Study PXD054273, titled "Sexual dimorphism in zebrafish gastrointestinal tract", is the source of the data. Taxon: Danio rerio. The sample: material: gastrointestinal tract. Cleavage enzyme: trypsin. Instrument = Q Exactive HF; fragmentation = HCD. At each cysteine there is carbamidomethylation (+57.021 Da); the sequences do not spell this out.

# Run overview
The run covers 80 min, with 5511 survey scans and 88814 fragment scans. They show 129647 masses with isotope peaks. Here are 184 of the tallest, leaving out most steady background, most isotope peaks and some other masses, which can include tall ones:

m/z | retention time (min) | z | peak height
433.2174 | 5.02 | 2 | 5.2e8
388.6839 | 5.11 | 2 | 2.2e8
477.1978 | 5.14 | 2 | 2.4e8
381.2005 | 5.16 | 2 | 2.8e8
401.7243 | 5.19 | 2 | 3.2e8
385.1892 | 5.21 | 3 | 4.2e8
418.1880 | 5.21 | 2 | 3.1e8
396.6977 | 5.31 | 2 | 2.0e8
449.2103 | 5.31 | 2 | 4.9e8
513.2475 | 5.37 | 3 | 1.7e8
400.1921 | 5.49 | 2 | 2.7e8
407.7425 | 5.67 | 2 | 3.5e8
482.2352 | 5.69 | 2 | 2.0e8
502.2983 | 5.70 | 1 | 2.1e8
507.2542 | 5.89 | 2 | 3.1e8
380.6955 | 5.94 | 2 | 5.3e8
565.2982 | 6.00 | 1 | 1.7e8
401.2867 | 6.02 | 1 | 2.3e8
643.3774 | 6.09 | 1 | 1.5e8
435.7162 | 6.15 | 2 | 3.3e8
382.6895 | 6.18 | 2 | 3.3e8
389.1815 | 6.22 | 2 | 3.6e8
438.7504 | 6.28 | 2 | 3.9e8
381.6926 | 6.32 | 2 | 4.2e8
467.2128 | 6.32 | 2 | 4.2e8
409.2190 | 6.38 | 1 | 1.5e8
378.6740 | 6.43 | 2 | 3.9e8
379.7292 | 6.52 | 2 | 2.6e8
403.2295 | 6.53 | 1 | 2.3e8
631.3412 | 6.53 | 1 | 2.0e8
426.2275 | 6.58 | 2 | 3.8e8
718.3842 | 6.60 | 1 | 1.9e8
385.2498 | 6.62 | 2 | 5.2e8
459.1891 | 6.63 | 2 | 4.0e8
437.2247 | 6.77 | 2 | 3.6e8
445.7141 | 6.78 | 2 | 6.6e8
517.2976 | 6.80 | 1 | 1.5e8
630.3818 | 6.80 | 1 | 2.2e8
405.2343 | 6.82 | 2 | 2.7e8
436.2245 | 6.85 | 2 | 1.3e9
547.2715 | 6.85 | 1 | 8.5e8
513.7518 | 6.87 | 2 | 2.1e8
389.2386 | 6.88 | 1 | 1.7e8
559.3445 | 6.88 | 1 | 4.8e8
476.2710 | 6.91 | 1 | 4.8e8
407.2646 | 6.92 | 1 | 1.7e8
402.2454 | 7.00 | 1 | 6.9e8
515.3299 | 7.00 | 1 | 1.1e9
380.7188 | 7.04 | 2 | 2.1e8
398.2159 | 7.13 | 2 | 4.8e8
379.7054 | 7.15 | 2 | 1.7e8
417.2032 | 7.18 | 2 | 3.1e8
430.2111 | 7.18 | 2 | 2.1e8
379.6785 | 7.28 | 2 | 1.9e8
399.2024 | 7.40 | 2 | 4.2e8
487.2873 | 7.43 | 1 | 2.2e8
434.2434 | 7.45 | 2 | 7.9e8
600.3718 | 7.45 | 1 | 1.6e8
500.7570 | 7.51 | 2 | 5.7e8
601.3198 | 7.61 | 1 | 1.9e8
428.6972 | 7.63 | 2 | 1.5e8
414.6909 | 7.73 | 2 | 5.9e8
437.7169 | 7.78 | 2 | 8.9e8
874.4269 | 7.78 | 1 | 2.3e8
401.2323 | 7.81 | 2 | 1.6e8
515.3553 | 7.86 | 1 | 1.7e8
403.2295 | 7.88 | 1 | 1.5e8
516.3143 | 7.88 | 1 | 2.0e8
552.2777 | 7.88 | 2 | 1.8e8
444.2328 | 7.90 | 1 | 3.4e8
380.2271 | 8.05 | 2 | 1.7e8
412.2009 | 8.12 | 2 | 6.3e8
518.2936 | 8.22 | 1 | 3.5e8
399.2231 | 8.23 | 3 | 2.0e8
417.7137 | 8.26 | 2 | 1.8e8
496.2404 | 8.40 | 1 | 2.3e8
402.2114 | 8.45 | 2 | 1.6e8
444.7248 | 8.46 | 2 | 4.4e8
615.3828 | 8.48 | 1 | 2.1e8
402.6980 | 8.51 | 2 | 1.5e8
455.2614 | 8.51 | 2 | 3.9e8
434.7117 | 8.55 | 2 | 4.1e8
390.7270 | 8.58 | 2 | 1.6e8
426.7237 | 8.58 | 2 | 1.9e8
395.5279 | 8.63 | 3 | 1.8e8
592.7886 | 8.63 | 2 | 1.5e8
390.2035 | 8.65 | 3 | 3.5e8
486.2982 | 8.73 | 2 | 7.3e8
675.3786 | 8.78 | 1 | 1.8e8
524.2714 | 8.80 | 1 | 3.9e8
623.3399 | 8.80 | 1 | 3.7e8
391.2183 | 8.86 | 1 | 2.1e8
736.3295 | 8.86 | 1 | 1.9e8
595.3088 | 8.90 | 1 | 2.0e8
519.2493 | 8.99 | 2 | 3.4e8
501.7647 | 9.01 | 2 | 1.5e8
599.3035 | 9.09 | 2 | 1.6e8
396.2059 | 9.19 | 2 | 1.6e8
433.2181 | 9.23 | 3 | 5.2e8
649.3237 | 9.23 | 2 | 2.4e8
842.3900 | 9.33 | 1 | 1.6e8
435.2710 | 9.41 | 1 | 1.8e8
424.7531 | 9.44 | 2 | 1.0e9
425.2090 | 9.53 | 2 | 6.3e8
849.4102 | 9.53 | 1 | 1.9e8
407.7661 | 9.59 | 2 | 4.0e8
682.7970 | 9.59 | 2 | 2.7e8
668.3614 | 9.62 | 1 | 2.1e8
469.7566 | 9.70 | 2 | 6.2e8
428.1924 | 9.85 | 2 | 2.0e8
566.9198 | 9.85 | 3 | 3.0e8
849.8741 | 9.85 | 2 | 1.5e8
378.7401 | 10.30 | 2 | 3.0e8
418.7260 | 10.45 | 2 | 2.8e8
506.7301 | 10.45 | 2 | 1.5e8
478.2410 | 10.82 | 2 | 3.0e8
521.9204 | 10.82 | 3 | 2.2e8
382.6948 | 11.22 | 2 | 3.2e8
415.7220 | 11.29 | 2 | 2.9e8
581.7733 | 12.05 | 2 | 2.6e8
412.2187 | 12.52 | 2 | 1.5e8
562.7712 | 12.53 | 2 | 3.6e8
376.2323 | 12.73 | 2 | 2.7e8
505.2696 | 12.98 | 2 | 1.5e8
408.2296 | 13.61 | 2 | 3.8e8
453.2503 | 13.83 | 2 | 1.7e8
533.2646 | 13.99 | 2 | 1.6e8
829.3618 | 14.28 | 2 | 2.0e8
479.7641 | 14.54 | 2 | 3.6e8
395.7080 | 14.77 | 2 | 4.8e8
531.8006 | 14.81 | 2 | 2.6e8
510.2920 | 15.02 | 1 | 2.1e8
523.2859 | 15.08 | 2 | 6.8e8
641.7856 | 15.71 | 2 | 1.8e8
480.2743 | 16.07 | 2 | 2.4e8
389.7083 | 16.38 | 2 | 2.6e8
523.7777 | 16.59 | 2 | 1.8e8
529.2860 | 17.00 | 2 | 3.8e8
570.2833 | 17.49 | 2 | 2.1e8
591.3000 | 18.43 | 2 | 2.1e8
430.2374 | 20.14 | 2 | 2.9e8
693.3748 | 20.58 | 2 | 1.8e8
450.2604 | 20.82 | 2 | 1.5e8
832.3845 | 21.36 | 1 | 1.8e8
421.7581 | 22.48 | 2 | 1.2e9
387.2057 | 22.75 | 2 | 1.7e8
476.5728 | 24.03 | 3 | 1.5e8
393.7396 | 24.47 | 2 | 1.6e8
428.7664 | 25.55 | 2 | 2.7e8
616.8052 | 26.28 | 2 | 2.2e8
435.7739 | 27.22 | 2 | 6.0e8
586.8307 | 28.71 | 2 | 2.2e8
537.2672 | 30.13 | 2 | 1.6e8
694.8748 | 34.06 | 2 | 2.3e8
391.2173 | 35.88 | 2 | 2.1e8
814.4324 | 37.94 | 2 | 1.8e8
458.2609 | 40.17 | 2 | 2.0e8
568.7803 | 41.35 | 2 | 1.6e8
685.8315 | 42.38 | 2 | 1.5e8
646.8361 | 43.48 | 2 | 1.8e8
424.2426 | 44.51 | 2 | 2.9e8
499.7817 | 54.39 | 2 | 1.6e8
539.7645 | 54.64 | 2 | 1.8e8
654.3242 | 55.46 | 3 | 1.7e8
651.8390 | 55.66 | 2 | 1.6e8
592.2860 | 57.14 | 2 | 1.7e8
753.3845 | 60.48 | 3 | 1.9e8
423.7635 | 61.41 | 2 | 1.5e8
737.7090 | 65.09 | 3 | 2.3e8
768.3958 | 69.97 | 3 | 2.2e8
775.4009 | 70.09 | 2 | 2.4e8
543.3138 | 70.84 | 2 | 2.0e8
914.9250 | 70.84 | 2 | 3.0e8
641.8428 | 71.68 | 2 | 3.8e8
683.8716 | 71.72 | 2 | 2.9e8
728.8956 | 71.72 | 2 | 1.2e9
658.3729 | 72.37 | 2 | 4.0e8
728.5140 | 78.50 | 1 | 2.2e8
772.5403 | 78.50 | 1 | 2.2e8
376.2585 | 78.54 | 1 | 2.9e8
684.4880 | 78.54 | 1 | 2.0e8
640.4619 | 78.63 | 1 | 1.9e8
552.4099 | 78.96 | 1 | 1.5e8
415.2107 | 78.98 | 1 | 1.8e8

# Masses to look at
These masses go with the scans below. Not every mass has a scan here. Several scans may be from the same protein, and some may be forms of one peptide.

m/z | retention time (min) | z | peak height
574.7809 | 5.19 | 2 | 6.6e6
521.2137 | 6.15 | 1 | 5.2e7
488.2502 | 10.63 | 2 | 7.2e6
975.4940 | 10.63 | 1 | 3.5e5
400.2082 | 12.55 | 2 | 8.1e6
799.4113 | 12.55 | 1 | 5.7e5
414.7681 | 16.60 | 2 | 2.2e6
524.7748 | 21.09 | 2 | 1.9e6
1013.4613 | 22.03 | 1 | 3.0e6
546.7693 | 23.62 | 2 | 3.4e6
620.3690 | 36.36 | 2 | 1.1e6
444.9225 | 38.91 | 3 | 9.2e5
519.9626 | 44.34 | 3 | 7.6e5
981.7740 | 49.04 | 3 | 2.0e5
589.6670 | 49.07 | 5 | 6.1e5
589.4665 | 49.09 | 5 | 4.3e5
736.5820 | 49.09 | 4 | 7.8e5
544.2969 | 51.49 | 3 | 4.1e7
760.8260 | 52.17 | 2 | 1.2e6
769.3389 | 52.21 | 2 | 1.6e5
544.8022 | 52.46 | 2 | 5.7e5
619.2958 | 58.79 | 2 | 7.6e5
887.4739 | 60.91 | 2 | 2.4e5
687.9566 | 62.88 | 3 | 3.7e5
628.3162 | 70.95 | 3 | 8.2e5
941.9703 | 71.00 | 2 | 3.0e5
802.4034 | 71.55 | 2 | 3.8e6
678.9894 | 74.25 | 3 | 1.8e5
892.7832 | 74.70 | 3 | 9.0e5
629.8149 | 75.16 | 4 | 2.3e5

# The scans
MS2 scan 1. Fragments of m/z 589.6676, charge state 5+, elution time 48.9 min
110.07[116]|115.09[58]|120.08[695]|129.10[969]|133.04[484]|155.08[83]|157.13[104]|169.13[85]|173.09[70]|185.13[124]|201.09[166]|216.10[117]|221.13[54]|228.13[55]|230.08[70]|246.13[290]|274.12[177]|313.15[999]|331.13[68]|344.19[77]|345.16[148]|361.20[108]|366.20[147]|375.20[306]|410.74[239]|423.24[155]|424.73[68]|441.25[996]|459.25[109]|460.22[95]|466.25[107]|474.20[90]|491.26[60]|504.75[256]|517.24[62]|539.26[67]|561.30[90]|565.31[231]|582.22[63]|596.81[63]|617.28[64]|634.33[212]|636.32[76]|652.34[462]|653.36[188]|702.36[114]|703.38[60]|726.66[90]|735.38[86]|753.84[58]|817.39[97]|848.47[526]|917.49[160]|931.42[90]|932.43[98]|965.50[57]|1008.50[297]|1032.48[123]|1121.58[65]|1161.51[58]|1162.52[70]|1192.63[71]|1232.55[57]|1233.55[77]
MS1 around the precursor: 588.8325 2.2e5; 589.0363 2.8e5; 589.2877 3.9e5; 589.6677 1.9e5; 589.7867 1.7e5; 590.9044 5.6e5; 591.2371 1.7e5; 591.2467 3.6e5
Marked peaks: -
What it could be: not identified

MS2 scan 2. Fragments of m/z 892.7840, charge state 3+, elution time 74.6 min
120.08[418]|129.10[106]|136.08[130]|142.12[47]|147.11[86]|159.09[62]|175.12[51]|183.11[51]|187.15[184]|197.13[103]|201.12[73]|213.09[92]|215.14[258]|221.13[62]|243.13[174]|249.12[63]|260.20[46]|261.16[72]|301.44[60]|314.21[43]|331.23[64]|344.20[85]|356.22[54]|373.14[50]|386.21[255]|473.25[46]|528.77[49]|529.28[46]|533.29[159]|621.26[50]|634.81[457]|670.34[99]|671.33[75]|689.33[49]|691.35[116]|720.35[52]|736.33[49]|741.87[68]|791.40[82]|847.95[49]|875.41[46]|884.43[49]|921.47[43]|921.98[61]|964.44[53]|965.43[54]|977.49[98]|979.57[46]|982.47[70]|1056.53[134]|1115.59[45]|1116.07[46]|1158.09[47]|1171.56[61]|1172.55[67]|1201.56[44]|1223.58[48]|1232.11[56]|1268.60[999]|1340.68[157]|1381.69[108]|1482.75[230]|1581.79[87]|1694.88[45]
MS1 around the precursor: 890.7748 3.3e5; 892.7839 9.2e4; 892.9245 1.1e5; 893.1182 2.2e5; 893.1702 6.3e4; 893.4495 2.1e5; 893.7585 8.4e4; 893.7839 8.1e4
Marked peaks: 175.12: y1 +R; 386.21: y3 +PN; 533.29: y4 +F; 670.34: y5 +H; 1056.53: y9; 528.77: y9++; 1171.56: y10 +D; 1268.60: y11 +P; 634.81: y11++; 1381.69: y12 +L; 691.35: y12++; 1482.75: y13 +T; 741.87: y13++; 1581.79: y14 +V; 791.40: y14++; 1694.88: y15 +L; 847.95: y15++; 921.47: y16++ +F; 1158.09: y20++; 215.14: b2 +IT; 982.47: b8; 977.49: y17-NH3++; 197.13: b2-H2O; 344.20: b3-H2O; 689.33: b6-NH3; 964.44: b8-H2O; 965.43: b8-NH3; 187.15: a2; 183.11: int. VT-H2O; 201.12: int. VT; 213.09: int. PD; 221.13: int. TF-CO; 243.13: int. EI; 249.12: int. TF; 261.16: int. FL; 314.21: int. LVT; 373.14: int. NEE; 120.08: imm(F); 921.98: y16++ isotope; 1172.55: y10 isotope
What it could be:
* ITFTNEEFLVTLPDGSEIHFPNR: 0.99

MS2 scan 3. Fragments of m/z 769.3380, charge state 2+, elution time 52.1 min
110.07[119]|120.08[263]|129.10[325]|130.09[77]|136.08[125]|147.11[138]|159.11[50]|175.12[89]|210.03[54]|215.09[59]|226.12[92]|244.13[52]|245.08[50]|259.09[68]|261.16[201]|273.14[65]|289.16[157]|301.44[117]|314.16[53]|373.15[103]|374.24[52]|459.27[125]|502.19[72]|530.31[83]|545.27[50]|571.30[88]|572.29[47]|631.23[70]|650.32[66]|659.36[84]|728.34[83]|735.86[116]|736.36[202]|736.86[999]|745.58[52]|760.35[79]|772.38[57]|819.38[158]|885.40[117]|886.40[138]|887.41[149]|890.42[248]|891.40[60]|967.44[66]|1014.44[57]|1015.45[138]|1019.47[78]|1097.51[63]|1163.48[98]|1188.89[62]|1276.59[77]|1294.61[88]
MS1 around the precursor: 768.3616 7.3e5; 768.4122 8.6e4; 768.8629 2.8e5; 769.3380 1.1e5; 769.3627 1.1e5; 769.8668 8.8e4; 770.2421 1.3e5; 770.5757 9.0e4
Marked peaks: 175.12: y1 +R; 289.16: y2 +N; 459.27: y4 +AV; 530.31: y5 +A; 659.36: y6 +E; 819.38: y7 +C; 890.42: y8 +A; 1019.47: y9 +E; 373.15: b3-NH3; 502.19: b4-NH3; 631.23: b5-NH3; 760.35: precursor-H2O++; 120.08: imm(F)
What it could be:
* QNFEEACEAAVNR: 0.99

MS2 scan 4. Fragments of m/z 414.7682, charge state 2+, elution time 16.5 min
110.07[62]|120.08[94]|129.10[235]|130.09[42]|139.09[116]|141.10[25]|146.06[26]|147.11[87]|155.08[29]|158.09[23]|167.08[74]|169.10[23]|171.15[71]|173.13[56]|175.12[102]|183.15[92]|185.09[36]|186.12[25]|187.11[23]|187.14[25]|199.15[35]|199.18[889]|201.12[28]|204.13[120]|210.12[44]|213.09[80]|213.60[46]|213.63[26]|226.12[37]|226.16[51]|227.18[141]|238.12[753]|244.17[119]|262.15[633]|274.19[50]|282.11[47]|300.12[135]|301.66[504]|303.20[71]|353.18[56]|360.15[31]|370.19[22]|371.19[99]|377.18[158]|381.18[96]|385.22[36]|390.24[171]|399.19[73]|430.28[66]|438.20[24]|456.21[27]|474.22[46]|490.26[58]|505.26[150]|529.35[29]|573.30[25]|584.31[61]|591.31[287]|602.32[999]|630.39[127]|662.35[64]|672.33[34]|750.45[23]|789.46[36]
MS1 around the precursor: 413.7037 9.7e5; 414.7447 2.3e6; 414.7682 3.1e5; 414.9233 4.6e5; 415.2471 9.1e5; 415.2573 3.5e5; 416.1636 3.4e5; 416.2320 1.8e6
Marked peaks: 175.12: y1 +R; 430.28: y4 +IAA; 529.35: y5 +V; 630.39: y6 +T; 199.15: b2 +VV; 158.09: y1-NH3; 171.15: a2
What it could be:
* VVTVIAAR: 0.90

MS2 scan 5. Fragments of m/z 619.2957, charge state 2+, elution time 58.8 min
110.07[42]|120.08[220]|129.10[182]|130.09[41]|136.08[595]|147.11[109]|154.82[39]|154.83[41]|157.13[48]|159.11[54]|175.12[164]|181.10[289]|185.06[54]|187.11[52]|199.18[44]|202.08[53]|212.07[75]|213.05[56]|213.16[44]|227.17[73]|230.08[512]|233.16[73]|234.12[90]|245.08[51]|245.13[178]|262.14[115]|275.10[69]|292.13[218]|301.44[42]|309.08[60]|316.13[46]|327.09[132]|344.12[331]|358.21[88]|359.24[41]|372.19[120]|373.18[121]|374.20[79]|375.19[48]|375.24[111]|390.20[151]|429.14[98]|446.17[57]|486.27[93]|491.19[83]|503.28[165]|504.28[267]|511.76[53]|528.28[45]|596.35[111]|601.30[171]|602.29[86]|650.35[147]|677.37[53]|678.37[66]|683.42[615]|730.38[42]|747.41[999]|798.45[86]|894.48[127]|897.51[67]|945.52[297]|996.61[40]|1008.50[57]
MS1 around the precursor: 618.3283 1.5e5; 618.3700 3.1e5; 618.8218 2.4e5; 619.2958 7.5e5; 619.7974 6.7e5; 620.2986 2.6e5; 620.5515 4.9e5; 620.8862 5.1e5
Marked peaks: 147.11: y1 +K; 262.14: y2 +D; 390.20: y3 +Q; 503.28: y4 +I; 650.35: y5 +F; 747.41: y6 +P; 374.20: y6++; 894.48: y7 +F; 1008.50: y8 +N; 230.08: b2 +DN; 344.12: b3 +N; 491.19: b4 +F; 129.10: y1-H2O; 130.09: y1-NH3; 372.19: y3-H2O; 373.18: y3-NH3; 730.38: y6-NH3; 212.07: b2-H2O; 213.05: b2-NH3; 327.09: b3-NH3; 202.08: a2; 316.13: a3; 245.13: int. FP; 358.21: int. PFI; 486.27: int. PFIQ; 601.30: int. PFIQD; 120.08: imm(F)
What it could be:
* DNNFPFIQDK: 0.99

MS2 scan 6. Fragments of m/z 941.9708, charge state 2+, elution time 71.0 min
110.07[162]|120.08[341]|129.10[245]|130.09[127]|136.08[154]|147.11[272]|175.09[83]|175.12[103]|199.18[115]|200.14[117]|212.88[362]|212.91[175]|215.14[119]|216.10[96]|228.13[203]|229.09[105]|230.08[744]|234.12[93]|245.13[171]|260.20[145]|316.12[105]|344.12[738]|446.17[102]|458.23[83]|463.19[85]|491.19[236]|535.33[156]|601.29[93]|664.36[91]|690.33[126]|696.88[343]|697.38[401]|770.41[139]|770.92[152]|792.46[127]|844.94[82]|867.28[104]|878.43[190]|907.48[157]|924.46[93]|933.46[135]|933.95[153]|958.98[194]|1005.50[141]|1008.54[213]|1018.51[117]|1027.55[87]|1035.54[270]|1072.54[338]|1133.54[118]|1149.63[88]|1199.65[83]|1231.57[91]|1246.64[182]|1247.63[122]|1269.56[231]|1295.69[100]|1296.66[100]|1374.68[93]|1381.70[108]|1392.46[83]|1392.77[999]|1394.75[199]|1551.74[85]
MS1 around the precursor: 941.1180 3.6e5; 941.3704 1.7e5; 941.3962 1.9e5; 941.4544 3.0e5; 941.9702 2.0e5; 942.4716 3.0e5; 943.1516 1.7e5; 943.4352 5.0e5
Against scan 5, the neutral mass is about 645.35 Da heavier. Shared peaks include scan 5's b2, b3, b4 and y1. Shifted by that mass, divided by the ion's charge: scan 5's y2 to 907.48 (y7 here), y3 to 1035.54 (y8 here), y5 to 1295.69 (y10 here), y6 to 1392.77 (y11 here), y6++ to 696.88 (y11++ here).
Marked peaks: 147.11: y1 +K; 260.20: y2 +I; 535.33: y4 +FQ; 664.36: y5 +E; 792.46: y6 +K; 907.48: y7 +D; 1035.54: y8 +Q; 1295.69: y10 +FI; 1392.77: y11 +P; 696.88: y11++; 770.41: y12++ +F; 230.08: b2 +DN; 344.12: b3 +N; 491.19: b4 +F; 129.10: y1-H2O; 130.09: y1-NH3; 1018.51: y8-NH3; 601.29: b10-H2O++; 316.12: a3; 463.19: a4; 933.46: precursor-NH3++; 229.09: int. NN; 245.13: int. FP; 120.08: imm(F); 697.38: y11++ isotope; 770.92: y12++ isotope
What it could be:
* DNNFPFIQDKEFQIK: 0.99

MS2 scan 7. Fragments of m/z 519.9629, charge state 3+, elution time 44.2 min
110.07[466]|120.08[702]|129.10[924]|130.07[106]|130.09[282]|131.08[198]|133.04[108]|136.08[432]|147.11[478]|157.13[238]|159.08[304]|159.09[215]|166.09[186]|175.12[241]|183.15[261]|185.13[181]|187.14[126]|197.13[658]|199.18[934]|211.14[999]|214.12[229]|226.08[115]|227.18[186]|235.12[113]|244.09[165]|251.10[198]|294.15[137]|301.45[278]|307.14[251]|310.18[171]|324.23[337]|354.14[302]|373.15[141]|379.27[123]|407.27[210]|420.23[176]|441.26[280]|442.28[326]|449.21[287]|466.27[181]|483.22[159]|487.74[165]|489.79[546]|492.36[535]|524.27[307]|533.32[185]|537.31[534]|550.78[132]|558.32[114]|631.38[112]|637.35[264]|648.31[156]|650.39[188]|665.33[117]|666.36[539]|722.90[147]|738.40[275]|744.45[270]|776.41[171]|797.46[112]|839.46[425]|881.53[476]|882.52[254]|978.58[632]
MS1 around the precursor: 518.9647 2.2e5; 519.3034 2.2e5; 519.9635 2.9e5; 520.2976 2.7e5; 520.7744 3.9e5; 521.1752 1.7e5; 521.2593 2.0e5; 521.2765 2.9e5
Marked peaks: 175.12: y1 +R; 442.28: y4 +PGI; 881.53: y8; 441.26: y8++; 978.58: y9 +P; 489.79: y9++; 558.32: y10++ +H; 666.36: y12++ +TD; 722.90: y13++ +I; 227.18: b2 +LI; 199.18: a2; 354.14: int. TDH; 110.07: imm(H)
What it could be:
* LITDHPPQLTPGIR: 0.99
Probable second peptide in the scan: ENFIAGVYK (2+, m/z 520.77): 147.11: y1; 244.09: b2; 310.18: y2; 466.27: y4; 537.31: y5; 650.39: y6; 797.46: y7

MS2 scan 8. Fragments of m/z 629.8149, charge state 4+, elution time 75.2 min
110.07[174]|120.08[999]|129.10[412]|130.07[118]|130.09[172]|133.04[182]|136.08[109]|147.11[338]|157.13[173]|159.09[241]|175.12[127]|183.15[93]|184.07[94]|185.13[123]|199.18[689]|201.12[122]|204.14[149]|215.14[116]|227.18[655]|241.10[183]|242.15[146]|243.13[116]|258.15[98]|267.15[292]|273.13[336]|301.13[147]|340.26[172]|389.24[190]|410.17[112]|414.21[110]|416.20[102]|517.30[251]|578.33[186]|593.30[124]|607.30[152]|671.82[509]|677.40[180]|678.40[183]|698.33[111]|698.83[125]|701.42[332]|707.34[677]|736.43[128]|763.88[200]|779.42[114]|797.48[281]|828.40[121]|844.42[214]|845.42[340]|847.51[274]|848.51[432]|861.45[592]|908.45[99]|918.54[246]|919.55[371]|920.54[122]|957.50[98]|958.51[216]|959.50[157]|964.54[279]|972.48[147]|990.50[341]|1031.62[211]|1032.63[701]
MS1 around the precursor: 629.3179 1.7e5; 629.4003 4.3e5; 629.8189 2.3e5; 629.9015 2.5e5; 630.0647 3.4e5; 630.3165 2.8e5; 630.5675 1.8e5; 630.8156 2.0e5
Marked peaks: 147.11: y1 +K; 389.24: y3 +LE; 517.30: y4 +Q; 701.42: y6 +AL; 861.45: y7 +C; 990.50: y8 +E; 242.15: b4++; 607.30: b11++; 671.82: b12++ +E; 707.34: b13++ +A; 763.88: b14++ +L; 828.40: b15++ +E; 129.10: y1-H2O; 130.09: y1-NH3; 258.15: y2-H2O; 972.48: y8-H2O; 698.83: b13-NH3++; 133.04: imm(C(cam)); 159.09: imm(W)
What it could be:
* KPEKDEWGSGVEALECALQLEK: 0.90
Probable second peptide in the scan: LILAGIVGFAVGK (2+, m/z 629.40): 204.14: y2; 227.18: b2; 340.26: b3; 578.33: y6; 677.40: y7; 847.51: y9; 918.54: y10; 1031.62: y11

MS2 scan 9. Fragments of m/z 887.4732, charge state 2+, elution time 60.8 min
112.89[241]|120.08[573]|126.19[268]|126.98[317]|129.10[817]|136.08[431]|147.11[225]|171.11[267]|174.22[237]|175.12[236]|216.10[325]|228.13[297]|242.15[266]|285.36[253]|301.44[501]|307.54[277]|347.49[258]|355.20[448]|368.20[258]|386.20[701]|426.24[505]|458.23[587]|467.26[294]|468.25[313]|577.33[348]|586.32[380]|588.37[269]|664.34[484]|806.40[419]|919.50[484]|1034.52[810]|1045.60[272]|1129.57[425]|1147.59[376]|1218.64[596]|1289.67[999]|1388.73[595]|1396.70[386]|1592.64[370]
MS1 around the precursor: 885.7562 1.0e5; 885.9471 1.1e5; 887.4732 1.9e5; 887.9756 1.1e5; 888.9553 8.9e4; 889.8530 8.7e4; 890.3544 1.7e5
Marked peaks: 458.23: y5; 586.32: y6 +K; 806.40: y8 +GY; 919.50: y9 +L; 1034.52: y10 +D; 1147.59: y11 +L; 1218.64: y12 +A; 1289.67: y13 +A; 1388.73: y14 +V; 171.11: b2 +VA; 386.20: b4 +SQ; 368.20: b4-H2O; 467.26: b5-H2O; 468.25: b5-NH3; 228.13: int. QV; 242.15: int. VAA; 136.08: imm(Y)
What it could be:
* VASQVAALDLGYKPGVDA: 0.99

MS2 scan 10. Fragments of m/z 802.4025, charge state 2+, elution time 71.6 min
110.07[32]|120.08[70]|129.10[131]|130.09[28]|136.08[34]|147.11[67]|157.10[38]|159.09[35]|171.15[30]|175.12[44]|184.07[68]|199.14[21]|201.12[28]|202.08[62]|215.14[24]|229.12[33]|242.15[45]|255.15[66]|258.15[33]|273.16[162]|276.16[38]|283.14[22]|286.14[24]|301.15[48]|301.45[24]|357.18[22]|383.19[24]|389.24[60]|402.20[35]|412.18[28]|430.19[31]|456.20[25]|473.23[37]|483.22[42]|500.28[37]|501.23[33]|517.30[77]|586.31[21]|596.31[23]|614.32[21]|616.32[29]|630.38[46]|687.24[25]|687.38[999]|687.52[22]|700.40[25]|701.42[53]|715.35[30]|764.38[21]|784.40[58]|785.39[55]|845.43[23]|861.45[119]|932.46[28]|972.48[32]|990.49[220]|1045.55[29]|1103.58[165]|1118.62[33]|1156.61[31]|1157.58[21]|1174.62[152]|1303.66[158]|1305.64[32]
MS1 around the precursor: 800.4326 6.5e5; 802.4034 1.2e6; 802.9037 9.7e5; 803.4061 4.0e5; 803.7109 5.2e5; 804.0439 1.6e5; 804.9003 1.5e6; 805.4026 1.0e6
Against scan 8, the neutral mass is about 912.44 Da lighter. Recurring here: that scan's y1, y3, y4, y6, y7 and y8.
Marked peaks: 147.11: y1 +K; 276.16: y2 +E; 389.24: y3 +L; 517.30: y4 +Q; 630.38: y5 +L; 701.42: y6 +A; 861.45: y7 +C; 990.49: y8 +E; 1103.58: y9 +L; 1174.62: y10 +A; 1303.66: y11 +E; 202.08: b3 +GSG; 301.15: b4 +V; 430.19: b5 +E; 501.23: b6 +A; 129.10: y1-H2O; 130.09: y1-NH3; 258.15: y2-H2O; 500.28: y4-NH3; 972.48: y8-H2O; 1156.61: y10-H2O; 1157.58: y10-NH3; 184.07: b3-H2O; 283.14: b4-H2O; 412.18: b5-H2O; 483.22: b6-H2O; 596.31: b7-H2O; 273.16: a4; 157.10: int. GV; 201.12: int. VE-CO; 229.12: int. VE; 242.15: int. LQ; 286.14: int. GVE; 357.18: int. GVEA
What it could be:
* GSGVEALECALQLEK: 0.99

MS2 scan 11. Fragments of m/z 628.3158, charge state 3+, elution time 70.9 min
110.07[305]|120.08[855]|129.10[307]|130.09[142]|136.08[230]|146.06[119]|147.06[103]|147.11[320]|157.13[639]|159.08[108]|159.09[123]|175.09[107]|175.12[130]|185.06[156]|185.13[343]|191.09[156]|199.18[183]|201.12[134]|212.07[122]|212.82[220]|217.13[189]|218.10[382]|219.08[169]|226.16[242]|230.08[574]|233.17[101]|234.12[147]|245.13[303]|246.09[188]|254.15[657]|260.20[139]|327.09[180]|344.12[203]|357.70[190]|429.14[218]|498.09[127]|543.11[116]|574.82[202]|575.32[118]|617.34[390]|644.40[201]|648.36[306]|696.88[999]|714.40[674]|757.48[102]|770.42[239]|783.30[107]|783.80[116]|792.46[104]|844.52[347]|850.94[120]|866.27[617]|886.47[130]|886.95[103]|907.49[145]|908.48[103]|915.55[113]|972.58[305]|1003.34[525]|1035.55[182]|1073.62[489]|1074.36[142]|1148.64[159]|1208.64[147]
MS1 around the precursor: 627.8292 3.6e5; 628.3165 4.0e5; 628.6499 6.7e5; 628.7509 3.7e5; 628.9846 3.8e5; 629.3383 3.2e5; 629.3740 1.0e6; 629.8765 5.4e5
Same neutral mass as scan 6, in a different charge state and at about the same time. Recurring here: scan 6's b3, y1, y2, y6, y7, y8, y11++ and y12++.
Marked peaks: 147.11: y1 +K; 260.20: y2 +I; 792.46: y6; 907.49: y7 +D; 1035.55: y8 +Q; 1148.64: y9 +I; 574.82: y9++; 648.36: y10++ +F; 696.88: y11++ +P; 770.42: y12++ +F; 230.08: b2 +DN; 344.12: b3 +N; 129.10: y1-H2O; 130.09: y1-NH3; 212.07: b2-H2O; 327.09: b3-NH3; 120.08: imm(F)
What it could be:
* DNNFPFIQDKEFQIK: 0.99

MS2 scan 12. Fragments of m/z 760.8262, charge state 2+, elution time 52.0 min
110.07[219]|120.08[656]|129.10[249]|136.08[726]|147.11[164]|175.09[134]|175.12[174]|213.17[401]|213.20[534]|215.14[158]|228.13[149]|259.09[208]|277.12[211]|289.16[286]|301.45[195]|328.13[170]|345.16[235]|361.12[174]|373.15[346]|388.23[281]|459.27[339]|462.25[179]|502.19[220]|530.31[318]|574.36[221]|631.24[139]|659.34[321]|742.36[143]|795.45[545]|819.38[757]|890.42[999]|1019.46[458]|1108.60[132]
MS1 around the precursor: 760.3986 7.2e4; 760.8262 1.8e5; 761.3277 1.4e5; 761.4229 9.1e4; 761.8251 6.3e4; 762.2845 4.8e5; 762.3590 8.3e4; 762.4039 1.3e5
Against scan 3, this peptide measures about 17.02 Da lighter. Recurring here: scan 3's y1, y2, y4, y5, y6, y7, y8 and y9.
Marked peaks: 175.12: y1 +R; 289.16: y2 +N; 388.23: y3 +V; 459.27: y4 +A; 530.31: y5 +A; 659.34: y6 +E; 819.38: y7 +C; 890.42: y8 +A; 1019.46: y9 +E; 373.15: b3 +(pyro)-QNF; 502.19: b4 +E; 631.24: b5 +E; 345.16: a3; 277.12: int. FE; 361.12: int. EAC; 120.08: imm(F)
What it could be:
* (pyro)-QNFEEACEAAVNR: 0.99

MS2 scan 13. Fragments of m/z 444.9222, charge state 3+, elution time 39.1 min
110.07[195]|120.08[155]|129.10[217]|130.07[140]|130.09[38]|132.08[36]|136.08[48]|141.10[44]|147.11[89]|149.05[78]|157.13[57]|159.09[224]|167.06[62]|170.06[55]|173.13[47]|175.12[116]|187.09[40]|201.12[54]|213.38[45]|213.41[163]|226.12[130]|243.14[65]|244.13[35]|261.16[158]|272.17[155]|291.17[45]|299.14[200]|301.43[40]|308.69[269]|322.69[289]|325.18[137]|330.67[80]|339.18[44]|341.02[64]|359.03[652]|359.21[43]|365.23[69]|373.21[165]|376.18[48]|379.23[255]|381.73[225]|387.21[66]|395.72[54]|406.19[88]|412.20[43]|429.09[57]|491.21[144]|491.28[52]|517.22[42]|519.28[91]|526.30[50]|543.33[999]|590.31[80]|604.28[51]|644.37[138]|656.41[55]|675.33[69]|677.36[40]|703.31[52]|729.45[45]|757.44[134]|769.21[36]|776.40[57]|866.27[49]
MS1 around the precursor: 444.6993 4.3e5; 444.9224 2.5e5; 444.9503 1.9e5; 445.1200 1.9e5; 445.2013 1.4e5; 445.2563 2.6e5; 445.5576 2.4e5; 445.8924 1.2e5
Marked peaks: 175.12: y1 +R; 543.33: y5; 272.17: y5++; 656.41: y6 +L; 491.28: b4; 677.36: b5 +W; 339.18: b5++; 395.72: b6++ +L; 526.30: y5-NH3; 330.67: b5-NH3++; 387.21: b6-NH3++; 110.07: imm(H); 159.09: imm(W)
What it could be:
* HKPQWLPSALR: 0.90

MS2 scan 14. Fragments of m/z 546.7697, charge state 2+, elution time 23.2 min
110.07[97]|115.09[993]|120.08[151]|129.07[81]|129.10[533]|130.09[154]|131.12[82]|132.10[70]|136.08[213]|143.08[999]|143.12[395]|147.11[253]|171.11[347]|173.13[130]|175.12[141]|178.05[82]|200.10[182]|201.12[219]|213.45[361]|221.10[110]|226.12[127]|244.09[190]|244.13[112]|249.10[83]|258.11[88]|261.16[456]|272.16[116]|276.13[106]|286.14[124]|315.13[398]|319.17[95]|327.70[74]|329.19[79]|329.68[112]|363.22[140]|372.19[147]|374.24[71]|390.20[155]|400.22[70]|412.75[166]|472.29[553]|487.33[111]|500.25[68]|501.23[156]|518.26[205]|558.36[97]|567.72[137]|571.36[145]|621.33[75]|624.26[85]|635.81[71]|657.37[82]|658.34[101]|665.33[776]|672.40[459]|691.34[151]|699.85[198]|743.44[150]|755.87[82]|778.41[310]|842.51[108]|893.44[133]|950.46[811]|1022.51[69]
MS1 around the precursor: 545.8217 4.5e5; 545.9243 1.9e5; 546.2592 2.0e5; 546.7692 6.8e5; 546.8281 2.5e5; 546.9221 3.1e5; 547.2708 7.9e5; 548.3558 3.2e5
Marked peaks: 147.11: y1 +K; 261.16: y2 +N; 390.20: y3 +E; 518.26: y4 +Q; 665.33: y5 +F; 778.41: y6 +I; 893.44: y7 +D; 950.46: y8 +G; 143.08: b2 +AA; 200.10: b3 +G; 315.13: b4 +D; 129.10: y1-H2O; 130.09: y1-NH3; 244.13: y2-NH3; 372.19: y3-H2O; 500.25: y4-H2O; 501.23: y4-NH3; 115.09: a2; 129.07: int. AG; 244.09: int. EN; 258.11: int. QE; 276.13: int. FQ; 286.14: int. GDI; 120.08: imm(F)
What it could be:
* AAGDIFQENK: 0.99

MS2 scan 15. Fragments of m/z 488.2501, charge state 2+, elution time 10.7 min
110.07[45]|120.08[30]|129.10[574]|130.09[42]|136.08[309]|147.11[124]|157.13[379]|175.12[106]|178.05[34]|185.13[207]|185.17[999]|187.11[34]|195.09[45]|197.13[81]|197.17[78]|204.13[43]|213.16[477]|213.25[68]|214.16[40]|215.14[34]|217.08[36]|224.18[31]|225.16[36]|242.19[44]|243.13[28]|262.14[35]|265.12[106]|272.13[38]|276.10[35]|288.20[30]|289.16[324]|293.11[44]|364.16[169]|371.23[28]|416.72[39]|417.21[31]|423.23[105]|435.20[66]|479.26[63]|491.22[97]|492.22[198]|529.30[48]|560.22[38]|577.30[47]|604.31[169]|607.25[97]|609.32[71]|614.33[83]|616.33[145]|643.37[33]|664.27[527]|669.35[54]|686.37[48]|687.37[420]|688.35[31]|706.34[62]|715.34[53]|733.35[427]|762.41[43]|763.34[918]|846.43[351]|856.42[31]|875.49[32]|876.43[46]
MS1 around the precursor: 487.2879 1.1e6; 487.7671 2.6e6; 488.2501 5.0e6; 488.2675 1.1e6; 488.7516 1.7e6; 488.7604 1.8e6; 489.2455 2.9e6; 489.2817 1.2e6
Marked peaks: 147.11: y1 +K; 204.13: y2 +G; 364.16: y3 +C; 435.20: y4 +A; 492.22: y5 +G; 607.25: y6 +D; 664.27: y7 +G; 763.34: y8 +V; 876.43: y9 +I; 213.16: b2 +VI; 129.10: y1-H2O; 130.09: y1-NH3; 187.11: y2-NH3; 185.17: a2
What it could be:
* VIVGDGACGK: 0.99

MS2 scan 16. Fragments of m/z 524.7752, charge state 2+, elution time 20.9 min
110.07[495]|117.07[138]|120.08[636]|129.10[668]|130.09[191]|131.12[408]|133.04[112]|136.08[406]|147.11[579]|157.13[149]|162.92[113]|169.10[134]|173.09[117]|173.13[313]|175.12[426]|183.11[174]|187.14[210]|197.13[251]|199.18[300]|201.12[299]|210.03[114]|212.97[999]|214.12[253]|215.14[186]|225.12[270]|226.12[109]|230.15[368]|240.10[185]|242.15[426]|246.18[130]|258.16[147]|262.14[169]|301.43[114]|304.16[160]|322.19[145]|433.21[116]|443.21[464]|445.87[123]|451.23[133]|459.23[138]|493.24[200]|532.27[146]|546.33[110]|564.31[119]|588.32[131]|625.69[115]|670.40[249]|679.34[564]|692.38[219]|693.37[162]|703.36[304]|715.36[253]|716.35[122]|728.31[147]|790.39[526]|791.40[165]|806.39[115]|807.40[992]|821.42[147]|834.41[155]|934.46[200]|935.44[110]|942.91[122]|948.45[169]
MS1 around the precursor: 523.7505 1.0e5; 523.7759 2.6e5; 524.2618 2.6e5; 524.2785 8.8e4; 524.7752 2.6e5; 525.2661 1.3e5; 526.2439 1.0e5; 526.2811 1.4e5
Marked peaks: 175.12: y1 +R; 304.16: y2 +E; 433.21: y3 +E; 532.27: y4 +V; 679.34: y5 +F; 807.40: y6 +Q; 242.15: b2 +LQ; 459.23: y7-H2O++; 225.12: b2-NH3; 120.08: imm(F)
What it could be:
* LQQFVEER: 0.99

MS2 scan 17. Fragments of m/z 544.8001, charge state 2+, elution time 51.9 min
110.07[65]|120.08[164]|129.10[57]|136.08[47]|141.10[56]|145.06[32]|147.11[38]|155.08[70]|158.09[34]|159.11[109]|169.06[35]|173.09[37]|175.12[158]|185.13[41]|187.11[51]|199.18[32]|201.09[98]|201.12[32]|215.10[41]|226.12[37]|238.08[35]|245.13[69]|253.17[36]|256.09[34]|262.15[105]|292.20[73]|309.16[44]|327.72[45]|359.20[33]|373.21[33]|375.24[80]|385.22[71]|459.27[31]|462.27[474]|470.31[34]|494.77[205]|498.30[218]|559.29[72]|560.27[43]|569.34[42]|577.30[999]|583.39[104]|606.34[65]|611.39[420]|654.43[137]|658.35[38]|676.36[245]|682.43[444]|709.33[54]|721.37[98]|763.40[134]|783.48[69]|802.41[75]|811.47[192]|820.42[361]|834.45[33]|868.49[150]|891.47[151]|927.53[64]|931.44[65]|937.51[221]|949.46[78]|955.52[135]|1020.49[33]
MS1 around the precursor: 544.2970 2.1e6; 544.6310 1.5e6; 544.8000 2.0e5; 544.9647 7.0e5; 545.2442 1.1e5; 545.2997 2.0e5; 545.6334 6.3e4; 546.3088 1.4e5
Marked peaks: 175.12: y1 +R; 459.27: y4 +NAV; 606.34: y5 +F; 721.37: y6 +D; 834.45: y7 +I; 891.47: y8 +G; 494.77: y9++ +P; 158.09: y1-NH3; 120.08: imm(F)
What it could be:
* VPGIDFNAVR picked at isotope +1: 0.90

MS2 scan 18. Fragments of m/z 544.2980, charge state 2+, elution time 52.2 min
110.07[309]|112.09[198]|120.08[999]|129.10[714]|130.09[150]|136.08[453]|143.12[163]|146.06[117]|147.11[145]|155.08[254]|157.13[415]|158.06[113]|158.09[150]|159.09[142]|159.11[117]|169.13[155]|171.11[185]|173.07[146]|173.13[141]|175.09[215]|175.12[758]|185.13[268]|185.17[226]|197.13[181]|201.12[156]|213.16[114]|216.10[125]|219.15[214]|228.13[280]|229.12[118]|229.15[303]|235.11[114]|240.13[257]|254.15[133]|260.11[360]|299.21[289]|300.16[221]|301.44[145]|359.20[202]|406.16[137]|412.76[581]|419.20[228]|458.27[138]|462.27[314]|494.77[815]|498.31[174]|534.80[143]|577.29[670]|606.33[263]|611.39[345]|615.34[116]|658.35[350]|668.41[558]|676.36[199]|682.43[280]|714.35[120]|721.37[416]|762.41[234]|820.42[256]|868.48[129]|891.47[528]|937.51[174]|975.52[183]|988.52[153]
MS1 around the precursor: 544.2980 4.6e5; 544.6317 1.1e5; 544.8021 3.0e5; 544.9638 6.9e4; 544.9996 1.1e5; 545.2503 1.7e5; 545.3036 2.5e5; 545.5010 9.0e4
Marked peaks: 175.12: y1 +R; 606.33: y5; 721.37: y6 +D; 891.47: y8 +GI; 988.52: y9 +P; 494.77: y9++; 197.13: b2 +VP; 254.15: b3 +G; 158.09: y1-NH3; 169.13: a2; 112.09: imm(R-NH3); 120.08: imm(F)
What it could be:
* VPGIDFNAVR: 0.99

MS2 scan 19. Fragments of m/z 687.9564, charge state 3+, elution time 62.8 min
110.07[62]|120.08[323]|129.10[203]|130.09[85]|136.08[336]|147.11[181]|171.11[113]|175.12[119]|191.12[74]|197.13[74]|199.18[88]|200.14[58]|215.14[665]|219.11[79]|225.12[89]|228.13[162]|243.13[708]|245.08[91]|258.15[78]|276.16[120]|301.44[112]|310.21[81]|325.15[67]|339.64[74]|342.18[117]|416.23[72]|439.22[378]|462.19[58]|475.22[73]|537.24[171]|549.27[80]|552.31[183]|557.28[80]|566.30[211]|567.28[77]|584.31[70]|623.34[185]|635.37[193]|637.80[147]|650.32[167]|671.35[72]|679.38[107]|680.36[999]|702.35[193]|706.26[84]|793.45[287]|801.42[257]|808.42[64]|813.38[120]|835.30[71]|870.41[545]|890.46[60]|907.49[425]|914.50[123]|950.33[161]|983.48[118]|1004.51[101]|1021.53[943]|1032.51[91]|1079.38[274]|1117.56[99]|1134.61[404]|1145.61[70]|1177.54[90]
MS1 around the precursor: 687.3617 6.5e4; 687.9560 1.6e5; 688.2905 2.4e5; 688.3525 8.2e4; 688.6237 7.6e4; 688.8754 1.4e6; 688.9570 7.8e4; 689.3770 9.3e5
Marked peaks: 147.11: y1 +K; 537.24: y4 +CET; 650.32: y5 +L; 813.38: y6 +Y; 870.41: y7 +G; 983.48: y8 +L; 706.26: b6; 835.30: b7 +E; 950.33: b8 +D; 1079.38: b9 +E; 129.10: y1-H2O; 130.09: y1-NH3; 110.07: imm(H); 120.08: imm(F); 136.08: imm(Y)
What it could be:
* SSHSCFEDELGYLCETK: 0.98
Probable second peptide in the scan: ELINNLGAIYEK (2+, m/z 688.87): 243.13: b2; 276.16: y2; 439.22: y3; 552.31: y4; 584.31: b5; 623.34: y5; 680.36: y6; 907.49: y8; 1021.53: y9; 1134.61: y10

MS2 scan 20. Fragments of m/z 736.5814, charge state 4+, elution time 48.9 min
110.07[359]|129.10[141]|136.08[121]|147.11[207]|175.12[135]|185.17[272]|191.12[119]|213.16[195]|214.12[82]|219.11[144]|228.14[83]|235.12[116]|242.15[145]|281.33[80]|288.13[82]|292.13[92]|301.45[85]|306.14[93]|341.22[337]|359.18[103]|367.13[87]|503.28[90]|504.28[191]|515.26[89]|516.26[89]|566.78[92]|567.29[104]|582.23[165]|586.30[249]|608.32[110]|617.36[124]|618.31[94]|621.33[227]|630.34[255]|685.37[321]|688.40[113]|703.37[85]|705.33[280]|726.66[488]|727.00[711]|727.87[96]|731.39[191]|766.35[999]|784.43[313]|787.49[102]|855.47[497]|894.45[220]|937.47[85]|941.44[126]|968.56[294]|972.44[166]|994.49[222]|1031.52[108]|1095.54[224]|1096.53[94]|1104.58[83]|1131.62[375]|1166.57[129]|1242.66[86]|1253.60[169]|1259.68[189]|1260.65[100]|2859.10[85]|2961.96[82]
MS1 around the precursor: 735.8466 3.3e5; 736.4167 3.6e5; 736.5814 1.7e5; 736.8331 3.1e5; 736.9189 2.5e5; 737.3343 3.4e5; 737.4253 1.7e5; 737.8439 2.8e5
Marked peaks: 147.11: y1 +K; 503.28: y4 +EQV; 618.31: y5 +D; 731.39: y6 +L; 894.45: y7 +Y; 1031.52: y8 +H; 516.26: y8++; 566.78: y9++ +T; 972.44: y15++; 726.66: y17+++ +PH; 766.35: b7; 129.10: y1-H2O; 515.26: int. THYL; 110.07: imm(H); 136.08: imm(Y); 567.29: y9++ isotope; 727.00: y17+++ isotope
What it could be:
* LASQHNDPHM(ox)CDFIETHYLDEQVK: 0.90

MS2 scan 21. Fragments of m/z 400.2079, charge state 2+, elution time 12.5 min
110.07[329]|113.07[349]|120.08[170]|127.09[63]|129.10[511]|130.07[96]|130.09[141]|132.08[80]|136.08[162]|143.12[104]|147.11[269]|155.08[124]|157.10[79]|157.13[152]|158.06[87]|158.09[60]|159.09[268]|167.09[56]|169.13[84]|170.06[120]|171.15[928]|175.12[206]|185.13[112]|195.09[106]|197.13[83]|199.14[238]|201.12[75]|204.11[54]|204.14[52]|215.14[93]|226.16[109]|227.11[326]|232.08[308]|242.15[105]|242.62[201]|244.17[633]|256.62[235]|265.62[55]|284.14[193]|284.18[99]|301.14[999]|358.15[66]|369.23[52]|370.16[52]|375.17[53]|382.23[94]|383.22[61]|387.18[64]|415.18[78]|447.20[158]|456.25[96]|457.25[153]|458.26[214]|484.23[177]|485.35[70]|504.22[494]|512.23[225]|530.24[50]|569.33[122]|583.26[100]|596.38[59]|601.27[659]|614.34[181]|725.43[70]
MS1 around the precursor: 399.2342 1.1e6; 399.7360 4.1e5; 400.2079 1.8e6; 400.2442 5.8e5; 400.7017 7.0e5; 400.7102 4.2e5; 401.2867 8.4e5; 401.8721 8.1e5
Marked peaks: 227.11: y2 +HA; 284.14: y3 +G; 447.20: y4 +Y; 504.22: y5 +G; 601.27: y6 +P; 301.14: y6++; 199.14: b2 +VV; 171.15: a2; 358.15: int. YGH; 512.23: int. PGYGH; 110.07: imm(H); 136.08: imm(Y)
What it could be:
* VVPGYGHA: 0.99

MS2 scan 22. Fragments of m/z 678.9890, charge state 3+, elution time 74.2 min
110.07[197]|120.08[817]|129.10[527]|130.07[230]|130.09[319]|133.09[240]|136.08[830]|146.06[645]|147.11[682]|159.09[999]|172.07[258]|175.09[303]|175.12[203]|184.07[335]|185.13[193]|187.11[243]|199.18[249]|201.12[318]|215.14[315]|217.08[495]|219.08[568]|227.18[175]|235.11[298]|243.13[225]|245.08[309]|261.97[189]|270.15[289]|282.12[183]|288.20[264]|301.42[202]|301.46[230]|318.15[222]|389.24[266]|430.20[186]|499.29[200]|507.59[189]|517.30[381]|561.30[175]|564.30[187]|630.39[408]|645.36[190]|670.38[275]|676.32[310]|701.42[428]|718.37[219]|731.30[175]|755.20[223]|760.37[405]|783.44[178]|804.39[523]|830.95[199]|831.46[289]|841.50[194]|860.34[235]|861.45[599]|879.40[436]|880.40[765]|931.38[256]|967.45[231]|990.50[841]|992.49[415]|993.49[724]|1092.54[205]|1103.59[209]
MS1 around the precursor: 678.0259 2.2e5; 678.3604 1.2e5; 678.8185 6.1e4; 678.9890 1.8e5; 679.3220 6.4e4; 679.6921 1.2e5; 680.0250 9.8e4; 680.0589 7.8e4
Marked peaks: 147.11: y1 +K; 389.24: y3 +LE; 517.30: y4 +Q; 630.39: y5 +L; 701.42: y6 +A; 861.45: y7 +C; 990.50: y8 +E; 1103.59: y9 +L; 245.08: b2 +DE; 731.30: b7; 860.34: b8 +E; 931.38: b9 +A; 129.10: y1-H2O; 130.09: y1-NH3; 130.07: y2-NH3++; 499.29: y4-H2O; 217.08: a2; 159.09: imm(W)
What it could be:
* DEWGSGVEALECALQLEK picked at isotope +1: 0.99

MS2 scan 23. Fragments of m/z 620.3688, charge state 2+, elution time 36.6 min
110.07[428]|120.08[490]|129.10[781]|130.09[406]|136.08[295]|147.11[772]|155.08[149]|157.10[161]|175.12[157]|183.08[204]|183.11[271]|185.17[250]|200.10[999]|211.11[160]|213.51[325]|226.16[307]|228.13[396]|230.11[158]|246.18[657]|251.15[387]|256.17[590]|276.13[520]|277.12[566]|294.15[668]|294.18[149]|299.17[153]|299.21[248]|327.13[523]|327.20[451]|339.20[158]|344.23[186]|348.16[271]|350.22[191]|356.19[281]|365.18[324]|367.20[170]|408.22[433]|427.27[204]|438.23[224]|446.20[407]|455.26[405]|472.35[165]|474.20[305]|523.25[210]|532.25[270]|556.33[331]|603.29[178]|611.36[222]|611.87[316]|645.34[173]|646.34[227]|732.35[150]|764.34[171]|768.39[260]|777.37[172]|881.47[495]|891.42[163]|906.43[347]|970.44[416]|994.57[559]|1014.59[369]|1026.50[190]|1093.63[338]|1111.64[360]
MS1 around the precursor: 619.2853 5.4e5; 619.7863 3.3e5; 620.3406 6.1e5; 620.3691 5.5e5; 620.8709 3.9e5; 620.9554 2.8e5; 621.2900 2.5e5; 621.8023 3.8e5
Marked peaks: 147.11: y1 +K; 246.18: y2 +V; 472.35: y4 +LI; 1014.59: y10; 1111.64: y11 +P; 556.33: y11++; 226.16: b2 +KP; 768.39: b8; 881.47: b9 +L; 994.57: b10 +I; 1093.63: b11 +V; 129.10: y1-H2O; 130.09: y1-NH3; 611.36: precursor-H2O++; 611.87: precursor-NH3++; 438.23: int. PGPSV
What it could be:
* KPGPSVSDLIVK: 0.99

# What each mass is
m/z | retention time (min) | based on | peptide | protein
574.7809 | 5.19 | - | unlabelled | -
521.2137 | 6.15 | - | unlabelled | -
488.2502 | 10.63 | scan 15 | VIVGDGACGK | rhoaa (or a close relative)
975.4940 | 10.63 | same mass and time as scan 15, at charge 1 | VIVGDGACGK | rhoaa (or a close relative)
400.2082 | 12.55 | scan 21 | VVPGYGHA | cs
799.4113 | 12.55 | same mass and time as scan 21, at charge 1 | VVPGYGHA | cs
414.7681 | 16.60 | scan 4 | VVTVIAAR | slc34a2a
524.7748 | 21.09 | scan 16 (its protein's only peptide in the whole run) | LQQFVEER | pnpla7a (rests on one peptide)
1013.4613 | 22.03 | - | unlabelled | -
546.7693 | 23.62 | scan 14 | AAGDIFQENK | slc34a2a
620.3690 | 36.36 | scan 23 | KPGPSVSDLIVK | histh1l1
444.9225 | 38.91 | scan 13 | HKPQWLPSALR | slc34a2a
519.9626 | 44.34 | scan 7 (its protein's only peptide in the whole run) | LITDHPPQLTPGIR | psph (rests on one peptide)
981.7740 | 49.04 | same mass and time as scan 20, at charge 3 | LASQHNDPHM(ox)CDFIETHYLDEQVK | fth1a
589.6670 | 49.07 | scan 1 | unlabelled | -
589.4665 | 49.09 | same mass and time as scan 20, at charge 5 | LASQHNDPHM(ox)CDFIETHYLDEQVK | fth1a
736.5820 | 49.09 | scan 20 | LASQHNDPHM(ox)CDFIETHYLDEQVK | fth1a
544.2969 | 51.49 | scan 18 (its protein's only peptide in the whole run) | VPGIDFNAVR | herc3 (rests on one peptide)
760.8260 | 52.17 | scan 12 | (pyro)-QNFEEACEAAVNR | fth1a
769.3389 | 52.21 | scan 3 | QNFEEACEAAVNR | fth1a
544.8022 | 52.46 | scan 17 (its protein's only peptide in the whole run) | VPGIDFNAVR picked at isotope +1 | herc3 (rests on one peptide)
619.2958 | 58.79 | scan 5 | DNNFPFIQDK | lgals2a
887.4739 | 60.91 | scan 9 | VASQVAALDLGYKPGVDA | ndufs1
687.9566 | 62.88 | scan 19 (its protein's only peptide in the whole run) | SSHSCFEDELGYLCETK | ifngr1l (rests on one peptide)
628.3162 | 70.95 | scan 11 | DNNFPFIQDKEFQIK | lgals2a
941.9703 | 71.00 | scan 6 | DNNFPFIQDKEFQIK | lgals2a
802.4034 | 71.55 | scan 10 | GSGVEALECALQLEK | fth1a
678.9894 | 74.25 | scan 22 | DEWGSGVEALECALQLEK picked at isotope +1 | fth1a
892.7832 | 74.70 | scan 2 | ITFTNEEFLVTLPDGSEIHFPNR | lgals2a
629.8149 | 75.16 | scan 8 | KPEKDEWGSGVEALECALQLEK | fth1a

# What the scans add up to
- Scans 2, 5, 6 and 11: 3 peptides of Galectin (lgals2a, Q6IQI2). These scans cover residues 74-111 of its 134 residues.
- Scans 3, 8, 10, 12, 20 and 22: 5 peptides of Ferritin (fth1a, Q9DDT0). These scans cover residues 7-19, 84-105 and 117-140 of its 177 residues.
- Scans 4, 13 and 14: 3 peptides of Solute carrier family 34 member 2a (slc34a2a, Q9PTQ8). These scans cover residues 103-112, 540-550 and 568-575 of its 631 residues.